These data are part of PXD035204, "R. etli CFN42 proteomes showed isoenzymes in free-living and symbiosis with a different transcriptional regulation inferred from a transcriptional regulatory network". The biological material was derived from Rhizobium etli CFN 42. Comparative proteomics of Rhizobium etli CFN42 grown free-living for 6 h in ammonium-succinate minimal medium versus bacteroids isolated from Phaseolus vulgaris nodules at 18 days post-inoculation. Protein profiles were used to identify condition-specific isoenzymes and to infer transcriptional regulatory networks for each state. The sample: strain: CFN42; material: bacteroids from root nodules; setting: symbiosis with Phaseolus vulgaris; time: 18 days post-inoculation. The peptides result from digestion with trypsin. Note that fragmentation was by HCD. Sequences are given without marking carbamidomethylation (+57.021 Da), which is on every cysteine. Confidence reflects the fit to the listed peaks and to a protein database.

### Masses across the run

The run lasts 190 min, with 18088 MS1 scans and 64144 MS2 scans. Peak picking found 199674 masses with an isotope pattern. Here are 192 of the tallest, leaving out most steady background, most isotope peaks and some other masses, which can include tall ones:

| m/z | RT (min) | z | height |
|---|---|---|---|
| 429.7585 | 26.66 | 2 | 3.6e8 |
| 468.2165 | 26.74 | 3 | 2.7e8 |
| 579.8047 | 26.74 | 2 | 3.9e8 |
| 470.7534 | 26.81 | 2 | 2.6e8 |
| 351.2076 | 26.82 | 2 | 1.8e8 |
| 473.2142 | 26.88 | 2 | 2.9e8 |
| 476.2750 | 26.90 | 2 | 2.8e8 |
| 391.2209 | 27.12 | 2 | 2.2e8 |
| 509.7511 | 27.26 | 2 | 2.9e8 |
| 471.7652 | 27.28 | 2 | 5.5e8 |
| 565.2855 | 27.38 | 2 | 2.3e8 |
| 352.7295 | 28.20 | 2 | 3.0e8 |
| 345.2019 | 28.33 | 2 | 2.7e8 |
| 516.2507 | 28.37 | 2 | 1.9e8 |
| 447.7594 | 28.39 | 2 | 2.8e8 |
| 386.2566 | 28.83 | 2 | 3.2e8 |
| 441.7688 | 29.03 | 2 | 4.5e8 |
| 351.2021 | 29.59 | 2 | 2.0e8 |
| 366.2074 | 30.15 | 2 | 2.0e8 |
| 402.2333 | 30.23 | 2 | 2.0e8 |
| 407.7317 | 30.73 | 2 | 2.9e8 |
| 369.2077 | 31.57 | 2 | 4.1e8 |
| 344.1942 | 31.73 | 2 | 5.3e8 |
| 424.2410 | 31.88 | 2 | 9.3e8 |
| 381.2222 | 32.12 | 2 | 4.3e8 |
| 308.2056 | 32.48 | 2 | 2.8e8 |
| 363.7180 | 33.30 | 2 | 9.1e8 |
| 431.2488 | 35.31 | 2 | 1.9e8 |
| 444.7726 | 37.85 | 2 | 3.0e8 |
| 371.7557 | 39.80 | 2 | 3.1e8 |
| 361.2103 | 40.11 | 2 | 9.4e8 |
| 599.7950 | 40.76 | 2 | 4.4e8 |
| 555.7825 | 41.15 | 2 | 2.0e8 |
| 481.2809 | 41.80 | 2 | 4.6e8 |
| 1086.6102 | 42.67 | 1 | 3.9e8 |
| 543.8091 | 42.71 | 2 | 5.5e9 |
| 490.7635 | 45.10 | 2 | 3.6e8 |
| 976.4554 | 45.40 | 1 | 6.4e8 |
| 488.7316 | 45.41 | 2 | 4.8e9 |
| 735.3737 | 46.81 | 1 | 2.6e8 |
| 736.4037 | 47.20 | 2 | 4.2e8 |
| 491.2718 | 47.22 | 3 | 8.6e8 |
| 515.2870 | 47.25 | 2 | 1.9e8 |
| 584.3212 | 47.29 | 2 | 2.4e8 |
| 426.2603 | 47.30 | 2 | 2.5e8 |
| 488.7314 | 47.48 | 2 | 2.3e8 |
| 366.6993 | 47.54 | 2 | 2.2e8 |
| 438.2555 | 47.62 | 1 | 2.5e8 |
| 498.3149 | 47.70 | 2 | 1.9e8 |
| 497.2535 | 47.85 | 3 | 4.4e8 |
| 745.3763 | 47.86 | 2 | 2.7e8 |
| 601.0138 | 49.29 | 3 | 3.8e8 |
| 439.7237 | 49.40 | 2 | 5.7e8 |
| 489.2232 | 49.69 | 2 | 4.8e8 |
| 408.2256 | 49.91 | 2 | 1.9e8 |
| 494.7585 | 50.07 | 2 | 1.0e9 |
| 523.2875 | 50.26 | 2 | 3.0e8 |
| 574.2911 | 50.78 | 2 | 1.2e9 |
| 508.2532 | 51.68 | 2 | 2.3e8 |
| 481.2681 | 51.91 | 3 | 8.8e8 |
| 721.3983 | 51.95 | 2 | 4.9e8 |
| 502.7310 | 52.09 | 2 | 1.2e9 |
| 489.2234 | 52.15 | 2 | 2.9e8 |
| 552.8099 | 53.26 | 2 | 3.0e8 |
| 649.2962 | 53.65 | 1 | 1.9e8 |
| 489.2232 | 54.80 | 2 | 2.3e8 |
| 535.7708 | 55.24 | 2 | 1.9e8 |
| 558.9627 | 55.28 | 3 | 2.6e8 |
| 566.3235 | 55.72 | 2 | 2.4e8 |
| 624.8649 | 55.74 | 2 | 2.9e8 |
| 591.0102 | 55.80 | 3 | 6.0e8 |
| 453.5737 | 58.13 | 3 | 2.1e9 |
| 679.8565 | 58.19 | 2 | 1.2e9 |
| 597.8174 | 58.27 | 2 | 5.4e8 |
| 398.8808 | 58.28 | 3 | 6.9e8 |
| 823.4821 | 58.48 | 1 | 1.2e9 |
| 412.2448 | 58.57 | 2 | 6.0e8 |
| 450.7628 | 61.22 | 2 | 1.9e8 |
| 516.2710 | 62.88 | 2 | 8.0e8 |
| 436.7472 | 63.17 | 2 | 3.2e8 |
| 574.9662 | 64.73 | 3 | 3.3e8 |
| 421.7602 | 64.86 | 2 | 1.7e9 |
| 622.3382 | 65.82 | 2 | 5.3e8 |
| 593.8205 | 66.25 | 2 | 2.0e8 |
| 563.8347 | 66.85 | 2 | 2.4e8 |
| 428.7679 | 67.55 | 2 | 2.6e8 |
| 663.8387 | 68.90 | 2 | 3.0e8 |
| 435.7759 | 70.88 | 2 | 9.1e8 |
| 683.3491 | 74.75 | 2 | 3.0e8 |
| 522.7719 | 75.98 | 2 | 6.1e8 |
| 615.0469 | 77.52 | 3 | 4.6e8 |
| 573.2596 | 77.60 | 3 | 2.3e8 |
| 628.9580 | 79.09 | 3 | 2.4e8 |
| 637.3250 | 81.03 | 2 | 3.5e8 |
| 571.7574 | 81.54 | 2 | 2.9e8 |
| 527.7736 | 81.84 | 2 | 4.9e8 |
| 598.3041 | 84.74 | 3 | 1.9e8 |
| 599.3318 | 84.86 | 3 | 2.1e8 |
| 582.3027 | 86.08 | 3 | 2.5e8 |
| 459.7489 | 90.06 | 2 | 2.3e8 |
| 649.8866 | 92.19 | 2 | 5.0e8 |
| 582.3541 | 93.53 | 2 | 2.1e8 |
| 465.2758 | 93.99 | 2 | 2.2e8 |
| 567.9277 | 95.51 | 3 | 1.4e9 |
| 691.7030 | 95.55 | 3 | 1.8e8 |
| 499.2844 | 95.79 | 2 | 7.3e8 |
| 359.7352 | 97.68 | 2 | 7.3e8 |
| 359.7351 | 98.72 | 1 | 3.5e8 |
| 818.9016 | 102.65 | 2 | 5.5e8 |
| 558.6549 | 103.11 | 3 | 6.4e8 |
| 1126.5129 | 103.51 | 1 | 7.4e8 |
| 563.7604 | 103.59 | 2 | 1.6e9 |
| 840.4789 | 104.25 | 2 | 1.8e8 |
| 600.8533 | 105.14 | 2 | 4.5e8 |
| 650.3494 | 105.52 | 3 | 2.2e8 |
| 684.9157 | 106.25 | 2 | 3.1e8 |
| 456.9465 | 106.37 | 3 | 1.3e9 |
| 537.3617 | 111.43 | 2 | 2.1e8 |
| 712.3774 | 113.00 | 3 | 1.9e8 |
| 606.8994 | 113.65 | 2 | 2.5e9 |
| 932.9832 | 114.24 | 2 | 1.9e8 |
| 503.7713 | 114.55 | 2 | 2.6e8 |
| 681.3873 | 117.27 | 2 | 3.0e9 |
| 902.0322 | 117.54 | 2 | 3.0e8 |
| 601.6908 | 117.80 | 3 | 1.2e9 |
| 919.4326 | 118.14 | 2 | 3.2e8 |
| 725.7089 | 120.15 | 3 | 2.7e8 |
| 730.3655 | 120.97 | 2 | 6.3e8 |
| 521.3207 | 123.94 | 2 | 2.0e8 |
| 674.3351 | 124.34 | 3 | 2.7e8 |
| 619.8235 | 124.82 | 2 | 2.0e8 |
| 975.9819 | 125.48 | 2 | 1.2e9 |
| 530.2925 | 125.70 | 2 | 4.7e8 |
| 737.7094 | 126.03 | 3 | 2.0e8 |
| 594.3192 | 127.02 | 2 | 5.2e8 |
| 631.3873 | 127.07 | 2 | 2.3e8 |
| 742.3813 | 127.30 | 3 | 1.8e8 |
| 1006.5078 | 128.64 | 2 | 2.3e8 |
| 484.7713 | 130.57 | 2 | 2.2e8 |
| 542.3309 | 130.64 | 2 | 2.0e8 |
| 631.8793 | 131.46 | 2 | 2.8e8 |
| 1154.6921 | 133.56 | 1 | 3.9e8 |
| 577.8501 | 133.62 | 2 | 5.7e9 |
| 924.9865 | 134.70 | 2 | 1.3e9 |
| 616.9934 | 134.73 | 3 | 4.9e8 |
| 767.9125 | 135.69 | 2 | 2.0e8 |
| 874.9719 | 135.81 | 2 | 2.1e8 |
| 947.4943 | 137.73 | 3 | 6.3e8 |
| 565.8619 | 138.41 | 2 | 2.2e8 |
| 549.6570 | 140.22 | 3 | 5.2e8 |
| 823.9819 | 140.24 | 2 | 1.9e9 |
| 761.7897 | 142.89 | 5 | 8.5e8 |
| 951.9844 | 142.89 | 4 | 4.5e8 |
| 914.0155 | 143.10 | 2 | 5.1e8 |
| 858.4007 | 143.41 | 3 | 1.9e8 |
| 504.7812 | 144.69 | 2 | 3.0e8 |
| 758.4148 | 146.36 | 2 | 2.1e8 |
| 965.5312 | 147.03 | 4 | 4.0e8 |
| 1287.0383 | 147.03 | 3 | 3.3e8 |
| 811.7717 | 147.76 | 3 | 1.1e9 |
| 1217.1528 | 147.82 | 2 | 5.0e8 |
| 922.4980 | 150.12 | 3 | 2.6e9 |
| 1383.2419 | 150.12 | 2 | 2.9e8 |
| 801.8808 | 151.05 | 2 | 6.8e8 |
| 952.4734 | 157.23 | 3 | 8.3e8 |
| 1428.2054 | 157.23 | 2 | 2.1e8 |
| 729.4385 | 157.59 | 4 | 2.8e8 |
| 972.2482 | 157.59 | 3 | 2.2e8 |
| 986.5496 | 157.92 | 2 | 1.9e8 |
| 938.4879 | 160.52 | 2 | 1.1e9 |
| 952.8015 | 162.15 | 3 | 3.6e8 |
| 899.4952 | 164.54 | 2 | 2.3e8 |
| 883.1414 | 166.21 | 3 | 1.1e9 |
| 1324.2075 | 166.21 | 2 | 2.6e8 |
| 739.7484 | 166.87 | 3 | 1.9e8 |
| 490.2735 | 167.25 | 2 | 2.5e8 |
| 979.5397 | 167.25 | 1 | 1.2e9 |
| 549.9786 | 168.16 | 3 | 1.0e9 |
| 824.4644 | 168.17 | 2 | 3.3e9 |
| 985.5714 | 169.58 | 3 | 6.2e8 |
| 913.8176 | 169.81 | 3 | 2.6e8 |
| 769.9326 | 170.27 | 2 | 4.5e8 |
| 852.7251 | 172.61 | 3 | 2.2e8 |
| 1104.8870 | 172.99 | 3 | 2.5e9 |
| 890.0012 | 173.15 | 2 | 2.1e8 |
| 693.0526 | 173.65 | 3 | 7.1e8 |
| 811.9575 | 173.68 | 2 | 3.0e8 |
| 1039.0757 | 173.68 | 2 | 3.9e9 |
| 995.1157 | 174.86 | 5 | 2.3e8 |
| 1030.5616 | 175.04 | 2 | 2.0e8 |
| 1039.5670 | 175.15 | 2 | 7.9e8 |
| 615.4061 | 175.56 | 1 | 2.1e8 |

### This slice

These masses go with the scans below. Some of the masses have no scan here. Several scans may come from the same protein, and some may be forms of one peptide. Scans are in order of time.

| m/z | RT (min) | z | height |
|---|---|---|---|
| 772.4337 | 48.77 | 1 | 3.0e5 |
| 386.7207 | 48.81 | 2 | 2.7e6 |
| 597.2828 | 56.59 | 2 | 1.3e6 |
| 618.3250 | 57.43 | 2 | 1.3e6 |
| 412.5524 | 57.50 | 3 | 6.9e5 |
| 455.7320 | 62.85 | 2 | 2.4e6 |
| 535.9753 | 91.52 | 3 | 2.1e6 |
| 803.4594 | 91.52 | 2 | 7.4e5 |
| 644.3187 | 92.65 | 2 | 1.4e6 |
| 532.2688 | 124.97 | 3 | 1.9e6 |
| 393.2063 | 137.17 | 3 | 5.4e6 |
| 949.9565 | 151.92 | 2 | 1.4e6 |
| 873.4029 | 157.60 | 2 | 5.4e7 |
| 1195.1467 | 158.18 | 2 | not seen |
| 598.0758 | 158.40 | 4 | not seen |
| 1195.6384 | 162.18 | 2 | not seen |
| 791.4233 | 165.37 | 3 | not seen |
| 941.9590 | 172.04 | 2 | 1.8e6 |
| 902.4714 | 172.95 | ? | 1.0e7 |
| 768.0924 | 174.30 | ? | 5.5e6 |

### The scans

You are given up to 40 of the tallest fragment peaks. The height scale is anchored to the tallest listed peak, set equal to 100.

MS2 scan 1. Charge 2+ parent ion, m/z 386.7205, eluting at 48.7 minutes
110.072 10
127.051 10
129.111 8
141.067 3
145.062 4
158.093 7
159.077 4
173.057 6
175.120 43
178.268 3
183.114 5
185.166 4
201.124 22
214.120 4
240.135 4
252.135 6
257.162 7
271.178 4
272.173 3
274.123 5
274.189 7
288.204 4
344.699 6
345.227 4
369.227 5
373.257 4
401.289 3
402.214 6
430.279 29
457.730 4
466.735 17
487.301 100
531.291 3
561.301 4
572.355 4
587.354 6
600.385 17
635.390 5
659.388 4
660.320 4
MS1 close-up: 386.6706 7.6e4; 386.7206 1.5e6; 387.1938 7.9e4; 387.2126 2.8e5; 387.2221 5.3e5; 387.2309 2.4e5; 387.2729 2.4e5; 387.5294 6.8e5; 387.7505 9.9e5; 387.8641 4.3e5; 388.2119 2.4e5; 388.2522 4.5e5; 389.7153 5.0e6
Sequences that fit:
- GDLGGVVR: almost certain, 99%
Source protein: Pyridoxine biosynthesis protein (RHE_CH02387, Q2K7L9)
Fragment annotation:
145.06: a2
158.09: y1-17
173.06: b2
175.12: y1
214.12: int. GGV
257.16: y2-17
274.19: y2
373.26: y3
430.28: y4
487.30: y5
600.39: y6

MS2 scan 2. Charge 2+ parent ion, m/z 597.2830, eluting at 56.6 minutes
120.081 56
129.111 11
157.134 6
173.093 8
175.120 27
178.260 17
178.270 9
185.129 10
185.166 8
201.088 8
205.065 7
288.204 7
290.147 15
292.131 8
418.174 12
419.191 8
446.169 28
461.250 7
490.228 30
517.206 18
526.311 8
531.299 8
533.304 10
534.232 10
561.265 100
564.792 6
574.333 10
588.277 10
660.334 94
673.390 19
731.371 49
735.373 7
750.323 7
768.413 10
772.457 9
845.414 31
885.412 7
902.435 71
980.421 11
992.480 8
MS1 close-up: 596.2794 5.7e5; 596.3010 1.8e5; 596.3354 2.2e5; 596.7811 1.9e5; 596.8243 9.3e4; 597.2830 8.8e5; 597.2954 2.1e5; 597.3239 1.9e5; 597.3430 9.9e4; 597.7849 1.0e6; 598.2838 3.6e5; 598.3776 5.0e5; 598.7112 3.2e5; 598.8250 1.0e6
Sequences that fit:
- SGFGNAVAAEDR: almost certain, 99%
Source protein: Glycolate oxidase subunit E protein (glcE, Q2KC16)
Fragment annotation:
120.08: F immonium
173.09: int. AE-28
175.12: y1
201.09: int. AE
290.15: y2
292.13: b3
419.19: y3
446.17: b5-17
490.23: y4
517.21: b6-17
534.23: b6
561.27: y5
588.28: precursor-18^2
660.33: y6
731.37: y7
845.41: y8
885.41: y9-17
902.44: y9

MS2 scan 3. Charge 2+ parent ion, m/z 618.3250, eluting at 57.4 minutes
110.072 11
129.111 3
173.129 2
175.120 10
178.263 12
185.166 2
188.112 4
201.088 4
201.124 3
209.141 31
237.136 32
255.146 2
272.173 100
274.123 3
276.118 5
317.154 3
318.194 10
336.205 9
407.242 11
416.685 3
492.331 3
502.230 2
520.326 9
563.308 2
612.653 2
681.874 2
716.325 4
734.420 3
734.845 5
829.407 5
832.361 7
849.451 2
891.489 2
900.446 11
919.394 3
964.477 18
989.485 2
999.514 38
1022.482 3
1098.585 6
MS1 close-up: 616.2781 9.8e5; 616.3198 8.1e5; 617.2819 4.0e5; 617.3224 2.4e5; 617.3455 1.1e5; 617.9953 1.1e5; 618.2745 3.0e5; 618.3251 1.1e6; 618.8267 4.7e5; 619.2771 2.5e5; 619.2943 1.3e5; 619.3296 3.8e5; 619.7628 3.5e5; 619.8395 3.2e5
Sequences that fit:
- HVVAIVDDDPR: almost certain, 99%
Source protein: Two-component response regulator protein (RHE_PF00224, Q2JZ72)
Fragment annotation:
110.07: H immonium
175.12: y1
209.14: a2
237.14: b2
255.15: y2-17
272.17: y2
318.19: b3-18
336.21: b3
407.24: b4
492.33: a5
502.23: y4
520.33: b5
716.33: y6
734.42: b7
829.41: y7
849.45: b8
900.45: y8
964.48: b9
999.51: y9
1098.59: y10

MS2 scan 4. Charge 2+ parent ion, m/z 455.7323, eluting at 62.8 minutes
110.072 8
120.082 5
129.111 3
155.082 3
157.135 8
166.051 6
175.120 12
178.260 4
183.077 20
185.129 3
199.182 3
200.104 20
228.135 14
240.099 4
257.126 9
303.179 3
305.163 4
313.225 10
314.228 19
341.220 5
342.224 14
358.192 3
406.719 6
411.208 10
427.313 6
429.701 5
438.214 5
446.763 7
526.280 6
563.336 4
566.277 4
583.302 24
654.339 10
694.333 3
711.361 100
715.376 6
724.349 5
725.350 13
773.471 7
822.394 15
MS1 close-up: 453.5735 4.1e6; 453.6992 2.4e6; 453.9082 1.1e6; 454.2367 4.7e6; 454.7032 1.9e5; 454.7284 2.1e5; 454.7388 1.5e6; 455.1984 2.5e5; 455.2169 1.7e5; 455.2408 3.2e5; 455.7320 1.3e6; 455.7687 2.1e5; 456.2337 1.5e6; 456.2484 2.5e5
Sequences that fit:
- AQGAGGFFR: almost certain, 99%
Source protein: Two-component response regulator protein (RHE_PF00224, Q2JZ72)
Fragment annotation:
120.08: F immonium
175.12: y1
183.08: b2-17
200.10: b2
240.10: b3-17
257.13: b3
305.16: y2-17
526.28: y4
566.28: y5-17
583.30: y5
654.34: y6
694.33: y7-17
711.36: y7
822.39: y8-17

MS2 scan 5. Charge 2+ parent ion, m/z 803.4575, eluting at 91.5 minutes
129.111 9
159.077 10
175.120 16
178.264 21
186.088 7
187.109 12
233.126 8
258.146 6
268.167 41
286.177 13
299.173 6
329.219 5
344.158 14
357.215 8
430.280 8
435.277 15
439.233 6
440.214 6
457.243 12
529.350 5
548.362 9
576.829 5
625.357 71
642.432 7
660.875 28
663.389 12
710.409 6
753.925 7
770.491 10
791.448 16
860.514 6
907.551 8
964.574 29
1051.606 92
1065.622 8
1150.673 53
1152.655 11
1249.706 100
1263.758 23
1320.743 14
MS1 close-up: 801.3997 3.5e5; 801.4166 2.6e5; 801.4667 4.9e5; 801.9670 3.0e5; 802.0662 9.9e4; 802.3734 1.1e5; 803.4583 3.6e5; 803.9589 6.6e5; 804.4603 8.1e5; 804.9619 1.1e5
Sequences that fit:
- VSVAPSTGHQLVAALR: almost certain, 99%
Source protein: Glycolate oxidase subunit E protein (glcE, Q2KC16)
Fragment annotation:
159.08: int. TG
175.12: y1
187.11: b2
258.15: int. SVA
268.17: b3-18
286.18: b3
329.22: a4
357.22: b4
430.28: y4
529.35: y5
576.83: y11^2
625.36: y12^2
642.43: y6
660.88: y13^2
710.41: y14^2
753.93: y15^2
770.49: y7
907.55: y8
964.57: y9
1065.62: y10
1152.66: y11
1249.71: y12
1320.74: y13

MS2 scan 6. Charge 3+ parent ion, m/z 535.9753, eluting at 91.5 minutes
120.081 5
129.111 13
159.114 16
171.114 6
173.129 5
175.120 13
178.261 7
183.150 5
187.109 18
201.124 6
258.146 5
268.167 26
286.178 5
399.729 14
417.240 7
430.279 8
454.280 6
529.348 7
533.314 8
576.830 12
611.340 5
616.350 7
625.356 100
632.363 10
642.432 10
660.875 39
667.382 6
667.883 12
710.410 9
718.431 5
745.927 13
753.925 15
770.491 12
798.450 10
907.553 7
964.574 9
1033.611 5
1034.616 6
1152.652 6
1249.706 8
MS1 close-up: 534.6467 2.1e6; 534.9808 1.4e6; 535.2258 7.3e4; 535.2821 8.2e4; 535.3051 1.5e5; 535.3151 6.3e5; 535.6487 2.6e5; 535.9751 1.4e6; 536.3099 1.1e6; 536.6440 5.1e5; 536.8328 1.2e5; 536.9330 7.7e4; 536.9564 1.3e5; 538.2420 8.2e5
The same neutral mass as scan 5, at another charge and at about the same time. Recurring here: that scan's y9, y11, y11^2, y12, y12^2, y13^2, y14^2 and y15^2.
Sequences that fit:
- VSVAPSTGHQLVAALR: almost certain, 99%
Source protein: Glycolate oxidase subunit E protein (glcE, Q2KC16)
Fragment annotation:
159.11: a2
171.11: int. VA
175.12: y1
187.11: b2
258.15: int. SVA
268.17: b3-18
286.18: b3
430.28: y4
454.28: y8^2
529.35: y5
533.31: y10^2
576.83: y11^2
616.35: y12-18^2
625.36: y12^2
642.43: y6
660.88: y13^2
710.41: y14^2
753.93: y15^2
770.49: y7
907.55: y8
964.57: y9
1152.65: y11
1249.71: y12

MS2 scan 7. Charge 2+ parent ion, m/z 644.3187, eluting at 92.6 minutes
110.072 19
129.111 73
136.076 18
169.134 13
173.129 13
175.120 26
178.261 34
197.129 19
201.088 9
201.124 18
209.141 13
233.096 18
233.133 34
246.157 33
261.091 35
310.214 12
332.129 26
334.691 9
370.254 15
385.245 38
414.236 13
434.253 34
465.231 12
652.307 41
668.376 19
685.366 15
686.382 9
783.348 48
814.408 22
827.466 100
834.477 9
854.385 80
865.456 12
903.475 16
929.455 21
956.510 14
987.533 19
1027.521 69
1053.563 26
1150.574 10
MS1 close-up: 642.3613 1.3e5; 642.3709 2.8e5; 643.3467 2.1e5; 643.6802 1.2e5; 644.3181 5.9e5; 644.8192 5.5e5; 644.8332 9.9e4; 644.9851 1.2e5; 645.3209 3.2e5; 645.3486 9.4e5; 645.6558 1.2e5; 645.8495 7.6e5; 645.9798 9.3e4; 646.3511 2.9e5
Sequences that fit:
- MEAEPEAELIR: highly likely, 90%
Source protein: Glycolate oxidase subunit E protein (glcE, Q2KC16)
Fragment annotation:
175.12: y1
233.10: a2
261.09: b2
332.13: b3
414.24: y7^2
827.47: y7
956.51: y8

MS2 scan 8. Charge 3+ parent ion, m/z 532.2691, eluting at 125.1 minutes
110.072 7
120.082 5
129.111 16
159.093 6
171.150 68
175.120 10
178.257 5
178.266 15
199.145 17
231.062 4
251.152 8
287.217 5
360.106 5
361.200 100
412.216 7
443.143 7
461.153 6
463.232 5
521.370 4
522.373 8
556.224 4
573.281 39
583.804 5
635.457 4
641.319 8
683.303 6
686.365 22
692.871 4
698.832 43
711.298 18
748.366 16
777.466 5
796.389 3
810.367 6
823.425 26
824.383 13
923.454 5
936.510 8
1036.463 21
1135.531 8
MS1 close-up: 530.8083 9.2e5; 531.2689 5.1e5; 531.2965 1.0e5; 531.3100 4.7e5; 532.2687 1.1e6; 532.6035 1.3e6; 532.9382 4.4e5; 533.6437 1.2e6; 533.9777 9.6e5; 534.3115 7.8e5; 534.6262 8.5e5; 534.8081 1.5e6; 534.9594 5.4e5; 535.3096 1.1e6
Sequences that fit:
- VVDDETLHLPDWR: almost certain, 99%
Source protein: Pyridoxine biosynthesis protein (RHE_CH02387, Q2K7L9)
Fragment annotation:
110.07: H immonium
159.09: W immonium
171.15: a2
175.12: y1
199.15: b2
231.06: int. DD
251.15: int. LH
360.11: int. DDE
361.20: y2
412.22: y6^2
461.15: int. DDET
463.23: int. HLPD
573.28: y4
583.80: y9^2
641.32: y10^2
686.37: y5
698.83: y11^2
748.37: y12^2
823.43: y6
936.51: y7

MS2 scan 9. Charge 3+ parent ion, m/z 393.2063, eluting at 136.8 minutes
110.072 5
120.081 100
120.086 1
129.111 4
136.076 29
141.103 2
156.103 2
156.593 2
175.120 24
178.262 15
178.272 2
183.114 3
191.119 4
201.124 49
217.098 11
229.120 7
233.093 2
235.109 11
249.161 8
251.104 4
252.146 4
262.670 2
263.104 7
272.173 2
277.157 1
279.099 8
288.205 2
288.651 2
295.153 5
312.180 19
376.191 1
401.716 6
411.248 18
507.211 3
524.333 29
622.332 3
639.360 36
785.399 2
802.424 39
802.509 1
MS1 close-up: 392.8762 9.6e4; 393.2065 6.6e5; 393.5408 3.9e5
Sequences that fit:
- FDIYDLVHR: almost certain, 99%
Source protein: Glutathione S-transferase protein (RHE_CH04014, Q2K328)
Fragment annotation:
110.07: H immonium
120.08: F immonium
136.08: Y immonium
156.59: y2^2
175.12: y1
201.12: int. DI-28
229.12: int. DI
235.11: a2
249.16: int. IY-28
251.10: int. YD-28
262.67: y4^2
263.10: b2
277.16: int. IY
279.10: int. YD
295.15: y2-17
312.18: y2
376.19: b3
401.72: y6^2
411.25: y3
507.21: int. DIYD
524.33: y4
622.33: y5-17
639.36: y5
785.40: y6-17
802.42: y6

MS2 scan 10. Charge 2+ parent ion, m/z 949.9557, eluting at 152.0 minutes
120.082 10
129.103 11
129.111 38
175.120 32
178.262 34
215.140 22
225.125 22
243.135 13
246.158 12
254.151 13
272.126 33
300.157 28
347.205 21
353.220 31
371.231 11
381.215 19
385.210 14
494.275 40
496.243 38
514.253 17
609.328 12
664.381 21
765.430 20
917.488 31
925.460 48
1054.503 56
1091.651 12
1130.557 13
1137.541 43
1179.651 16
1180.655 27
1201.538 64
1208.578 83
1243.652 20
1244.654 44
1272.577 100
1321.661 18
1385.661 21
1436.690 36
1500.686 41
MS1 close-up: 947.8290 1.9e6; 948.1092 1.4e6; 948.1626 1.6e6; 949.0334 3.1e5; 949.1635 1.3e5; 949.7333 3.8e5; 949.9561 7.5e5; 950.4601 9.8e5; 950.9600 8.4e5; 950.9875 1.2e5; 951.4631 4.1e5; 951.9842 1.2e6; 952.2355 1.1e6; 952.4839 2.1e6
Sequences that fit:
- ELGVDIAM(ox)ECTGIFTAR: almost certain, 99%
Source protein: Glyceraldehyde-3-phosphate dehydrogenase (gap, Q2K4I4)
Fragment annotation:
120.08: F immonium
175.12: y1
215.14: a2
225.13: b2-18
243.14: b2
246.16: y2
272.13: int. GVD
300.16: b3
347.21: y3
381.22: b4-18
385.21: int. LGVD
494.28: y4
496.24: b5-18
514.25: b5
609.33: b6-18
664.38: y6
765.43: y7
925.46: y8
1054.50: y9
1137.54: y10-64
1201.54: y10
1208.58: y11-64
1272.58: y11
1321.66: y12-64
1385.66: y12
1436.69: y13-64
1500.69: y13

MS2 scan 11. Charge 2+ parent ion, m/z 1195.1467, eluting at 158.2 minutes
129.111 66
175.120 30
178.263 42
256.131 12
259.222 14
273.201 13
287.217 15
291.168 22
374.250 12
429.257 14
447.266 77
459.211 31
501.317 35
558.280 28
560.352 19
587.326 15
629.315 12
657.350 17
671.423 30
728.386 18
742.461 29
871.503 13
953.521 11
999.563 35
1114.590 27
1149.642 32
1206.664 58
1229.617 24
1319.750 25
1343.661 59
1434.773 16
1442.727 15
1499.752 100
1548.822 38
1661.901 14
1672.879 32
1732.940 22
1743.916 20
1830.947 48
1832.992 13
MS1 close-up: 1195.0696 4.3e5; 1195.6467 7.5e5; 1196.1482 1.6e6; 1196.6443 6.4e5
Sequences that fit:
- TDIEVVAINDLGPVETNAHLLR: almost certain, 99%
Source protein: Glyceraldehyde-3-phosphate dehydrogenase (gap, Q2K4I4)
Fragment annotation:
175.12: y1
459.21: b4
558.28: b5
657.35: b6
728.39: b7
953.52: y8
1149.64: y10
1206.66: y11
1319.75: y12
1434.77: y13
1548.82: y14
1661.90: y15
1732.94: y16

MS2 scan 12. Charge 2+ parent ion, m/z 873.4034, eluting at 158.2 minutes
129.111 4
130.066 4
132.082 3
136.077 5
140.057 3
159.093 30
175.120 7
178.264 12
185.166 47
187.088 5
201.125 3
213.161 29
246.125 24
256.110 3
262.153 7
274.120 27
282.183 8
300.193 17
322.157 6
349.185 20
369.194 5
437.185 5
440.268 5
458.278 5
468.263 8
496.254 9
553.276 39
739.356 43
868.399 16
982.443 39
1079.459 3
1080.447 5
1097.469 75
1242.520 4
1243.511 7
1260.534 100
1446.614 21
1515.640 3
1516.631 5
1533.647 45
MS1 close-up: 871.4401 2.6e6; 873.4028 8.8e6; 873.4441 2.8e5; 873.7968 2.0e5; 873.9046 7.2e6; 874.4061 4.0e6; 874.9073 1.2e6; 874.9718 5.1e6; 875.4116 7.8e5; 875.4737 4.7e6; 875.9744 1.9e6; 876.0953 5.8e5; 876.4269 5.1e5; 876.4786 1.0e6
Sequences that fit:
- VLSWYDNEWGFSSR: almost certain, 99%
Source protein: Glyceraldehyde-3-phosphate dehydrogenase (gap, Q2K4I4)
Fragment annotation:
136.08: Y immonium
159.09: W immonium
175.12: y1
185.17: a2
201.13: int. LS
213.16: b2
246.13: int. SW-28
256.11: int. SW-18
262.15: y2
274.12: int. SW
282.18: b3-18
300.19: b3
349.19: y3
437.19: int. SWY
468.26: b4-18
496.25: y4
553.28: y5
739.36: y6
868.40: y7
982.44: y8
1079.46: y9-18
1080.45: y9-17
1097.47: y9
1242.52: y10-18
1243.51: y10-17
1260.53: y10
1446.61: y11
1515.64: y12-18
1516.63: y12-17
1533.65: y12

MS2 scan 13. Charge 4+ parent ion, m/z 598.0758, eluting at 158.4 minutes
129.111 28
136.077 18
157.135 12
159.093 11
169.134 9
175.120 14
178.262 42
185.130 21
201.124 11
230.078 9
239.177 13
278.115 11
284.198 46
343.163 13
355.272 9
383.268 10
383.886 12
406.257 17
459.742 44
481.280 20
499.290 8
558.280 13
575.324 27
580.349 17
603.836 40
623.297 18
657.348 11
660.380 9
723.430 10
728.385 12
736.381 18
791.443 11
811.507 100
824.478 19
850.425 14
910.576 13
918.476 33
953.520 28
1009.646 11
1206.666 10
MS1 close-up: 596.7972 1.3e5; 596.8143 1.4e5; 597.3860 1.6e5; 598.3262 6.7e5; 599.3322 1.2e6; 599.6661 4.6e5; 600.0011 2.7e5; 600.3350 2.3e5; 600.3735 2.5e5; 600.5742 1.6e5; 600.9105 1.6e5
The same neutral mass as scan 11, at another charge and at about the same time. Shared peaks include scan 11's b5, b6, b7, y1, y8 and y11.
Sequences that fit:
- TDIEVVAINDLGPVETNAHLLR: highly likely, 90%
Source protein: Glyceraldehyde-3-phosphate dehydrogenase (gap, Q2K4I4)
Fragment annotation:
175.12: y1
284.20: int. VAI
343.16: int. IND
383.27: int. VVAI
383.89: y10^3
558.28: b5
575.32: y10^2
603.84: y11^2
657.35: b6
660.38: y12^2
723.43: y6
728.39: b7
824.48: y7
953.52: y8
1206.67: y11

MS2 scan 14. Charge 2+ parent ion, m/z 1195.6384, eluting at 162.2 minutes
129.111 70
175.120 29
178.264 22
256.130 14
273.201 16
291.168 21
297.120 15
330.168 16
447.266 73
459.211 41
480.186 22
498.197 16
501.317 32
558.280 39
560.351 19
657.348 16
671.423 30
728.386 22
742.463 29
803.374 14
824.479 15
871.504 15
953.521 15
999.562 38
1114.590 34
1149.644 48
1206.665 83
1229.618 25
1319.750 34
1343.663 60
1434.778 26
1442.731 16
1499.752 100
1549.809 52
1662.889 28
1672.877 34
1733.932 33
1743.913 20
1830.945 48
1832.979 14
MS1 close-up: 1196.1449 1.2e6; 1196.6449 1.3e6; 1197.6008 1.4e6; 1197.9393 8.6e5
Compared with scan 11, this peptide measures about 0.98 Da heavier. Shared peaks include scan 11's b6, b7, y1, y8, y10, y11, y12 and y13. Moved by the same mass: scan 11's y14 to 1549.81, y15 to 1662.89, y16 to 1733.93.
Sequences that fit:
- TDIEVVAIN(deam)DLGPVETNAHLLR: almost certain, 99%
Source protein: Glyceraldehyde-3-phosphate dehydrogenase (gap, Q2K4I4)
Fragment annotation:
175.12: y1
330.17: b3
459.21: b4
558.28: b5
657.35: b6
728.39: b7
824.48: y7
953.52: y8
1149.64: y10
1206.67: y11
1319.75: y12
1434.78: y13
1549.81: y14
1662.89: y15
1733.93: y16

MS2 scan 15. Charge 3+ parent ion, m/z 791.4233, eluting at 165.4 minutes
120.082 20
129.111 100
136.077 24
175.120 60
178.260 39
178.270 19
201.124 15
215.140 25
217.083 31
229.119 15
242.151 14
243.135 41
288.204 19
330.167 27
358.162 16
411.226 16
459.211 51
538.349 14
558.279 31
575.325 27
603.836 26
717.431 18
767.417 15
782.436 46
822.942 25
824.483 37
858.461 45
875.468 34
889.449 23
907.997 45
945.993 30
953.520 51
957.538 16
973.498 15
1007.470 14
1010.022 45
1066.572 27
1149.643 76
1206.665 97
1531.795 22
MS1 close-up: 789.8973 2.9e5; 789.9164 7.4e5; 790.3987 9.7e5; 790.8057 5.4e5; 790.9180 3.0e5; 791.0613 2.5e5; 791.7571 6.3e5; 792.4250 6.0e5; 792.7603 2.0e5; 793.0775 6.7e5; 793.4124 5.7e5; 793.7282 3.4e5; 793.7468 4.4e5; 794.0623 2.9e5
Compared with scan 13, the neutral mass is about 17.03 Da lighter. Shared peaks include scan 13's b5, y1, y7, y8, y10^2, y11 and y11^2.
Sequences that fit:
- TDIEVVAIN(-nh3)DLGPVETNAHLLR: more likely than not, 70%
Source protein: Glyceraldehyde-3-phosphate dehydrogenase (gap, Q2K4I4), if the peptide is right
Fragment annotation:
175.12: y1
201.12: int. DI-28
215.14: int. IE-28
217.08: b2
229.12: int. DI
243.14: int. IE
288.20: y2
330.17: b3
358.16: int. DIE
459.21: b4
538.35: y4
558.28: b5
575.33: y10^2
603.84: y11^2
822.94: y15^2
824.48: y7
858.46: y16^2
908.00: y17^2
953.52: y8
957.54: y18^2
1149.64: y10
1206.67: y11
1531.80: y14

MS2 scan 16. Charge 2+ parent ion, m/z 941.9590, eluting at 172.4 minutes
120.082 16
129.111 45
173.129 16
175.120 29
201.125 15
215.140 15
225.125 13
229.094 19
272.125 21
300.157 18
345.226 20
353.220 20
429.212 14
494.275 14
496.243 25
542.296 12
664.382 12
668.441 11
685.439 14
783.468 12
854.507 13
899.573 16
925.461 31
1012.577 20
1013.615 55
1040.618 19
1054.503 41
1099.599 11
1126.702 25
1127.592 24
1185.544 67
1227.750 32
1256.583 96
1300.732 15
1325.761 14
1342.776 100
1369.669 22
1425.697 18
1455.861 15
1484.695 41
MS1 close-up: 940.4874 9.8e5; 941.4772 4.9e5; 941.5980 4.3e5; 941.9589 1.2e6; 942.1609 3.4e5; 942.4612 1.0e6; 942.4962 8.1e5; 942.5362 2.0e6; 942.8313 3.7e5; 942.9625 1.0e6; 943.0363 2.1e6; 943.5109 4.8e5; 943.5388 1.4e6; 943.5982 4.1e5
Relative to scan 10, this peptide measures about 15.99 Da lighter. The peaks in common include that scan's b3, y1, y4, y6, y8 and y9. Shifted by that mass: that scan's y10 to 1185.54, y11 to 1256.58, y12 to 1369.67, y13 to 1484.70.
Sequences that fit:
- ELGVDIAMECTGIFTAR: almost certain, 99%
Source protein: Glyceraldehyde-3-phosphate dehydrogenase (gap, Q2K4I4)
Fragment annotation:
120.08: F immonium
175.12: y1
215.14: a2
225.13: b2-18
272.13: int. GVD
300.16: b3
494.28: y4
496.24: b5-18
664.38: y6
925.46: y8
1054.50: y9
1185.54: y10
1256.58: y11
1369.67: y12
1484.70: y13
Apparently also in the isolation window: TVNNIDTLNTLNLLGLR [z=2] - b2 201.13, y3 345.23, b4 429.21, b5 542.30, y6 685.44, y8 899.57, y9 1013.62, y10 1126.70, y11 1227.75, y12 1342.78, y13 1455.86

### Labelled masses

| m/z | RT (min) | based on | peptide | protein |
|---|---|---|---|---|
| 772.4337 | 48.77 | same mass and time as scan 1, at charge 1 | GDLGGVVR | Pyridoxine biosynthesis protein (Q2K7L9) |
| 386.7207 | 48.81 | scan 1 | GDLGGVVR | Pyridoxine biosynthesis protein (Q2K7L9) |
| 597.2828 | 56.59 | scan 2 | SGFGNAVAAEDR | glcE |
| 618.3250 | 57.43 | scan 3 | HVVAIVDDDPR | Two-component response regulator protein (Q2JZ72) |
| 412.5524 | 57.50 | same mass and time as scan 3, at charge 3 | HVVAIVDDDPR | Two-component response regulator protein (Q2JZ72) |
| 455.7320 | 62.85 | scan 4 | AQGAGGFFR | Two-component response regulator protein (Q2JZ72) |
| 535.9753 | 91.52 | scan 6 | VSVAPSTGHQLVAALR | glcE |
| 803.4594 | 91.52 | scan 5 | VSVAPSTGHQLVAALR | glcE |
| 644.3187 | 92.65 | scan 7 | MEAEPEAELIR | glcE |
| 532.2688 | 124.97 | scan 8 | VVDDETLHLPDWR | Pyridoxine biosynthesis protein (Q2K7L9) |
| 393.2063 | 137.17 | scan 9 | FDIYDLVHR | Glutathione S-transferase protein (Q2K328) |
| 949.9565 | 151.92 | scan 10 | ELGVDIAM(ox)ECTGIFTAR | gap |
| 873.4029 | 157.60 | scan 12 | VLSWYDNEWGFSSR | gap |
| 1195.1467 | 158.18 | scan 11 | TDIEVVAINDLGPVETNAHLLR | gap |
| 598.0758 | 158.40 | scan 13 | TDIEVVAINDLGPVETNAHLLR | gap |
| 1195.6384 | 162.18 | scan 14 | TDIEVVAIN(deam)DLGPVETNAHLLR | gap |
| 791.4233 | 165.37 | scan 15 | TDIEVVAIN(-nh3)DLGPVETNAHLLR (uncertain) | gap, if the peptide is right |
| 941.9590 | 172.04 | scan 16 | ELGVDIAMECTGIFTAR | gap |
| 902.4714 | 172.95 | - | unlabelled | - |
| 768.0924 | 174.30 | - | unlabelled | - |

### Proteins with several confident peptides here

- Scans 1 and 8: 2 peptides of Pyridoxine biosynthesis protein (RHE_CH02387, Q2K7L9). These scans cover residues 60-80 of its 203 residues.
- Scans 2, 5, 6 and 7: 3 peptides of Glycolate oxidase subunit E protein (glcE, Q2KC16). These scans cover residues 35-46, 297-312 and 332-342 of its 399 residues.
- Scans 3 and 4: 2 peptides of Two-component response regulator protein (RHE_PF00224, Q2JZ72). These scans cover residues 6-16 and 94-102 of its 125 residues.
- Scans 10, 11, 12, 13, 14 and 16: 3 peptides of Glyceraldehyde-3-phosphate dehydrogenase (gap, Q2K4I4). These scans cover residues 27-48, 90-106 and 311-324 of its 336 residues. Scan 15 may belong here too.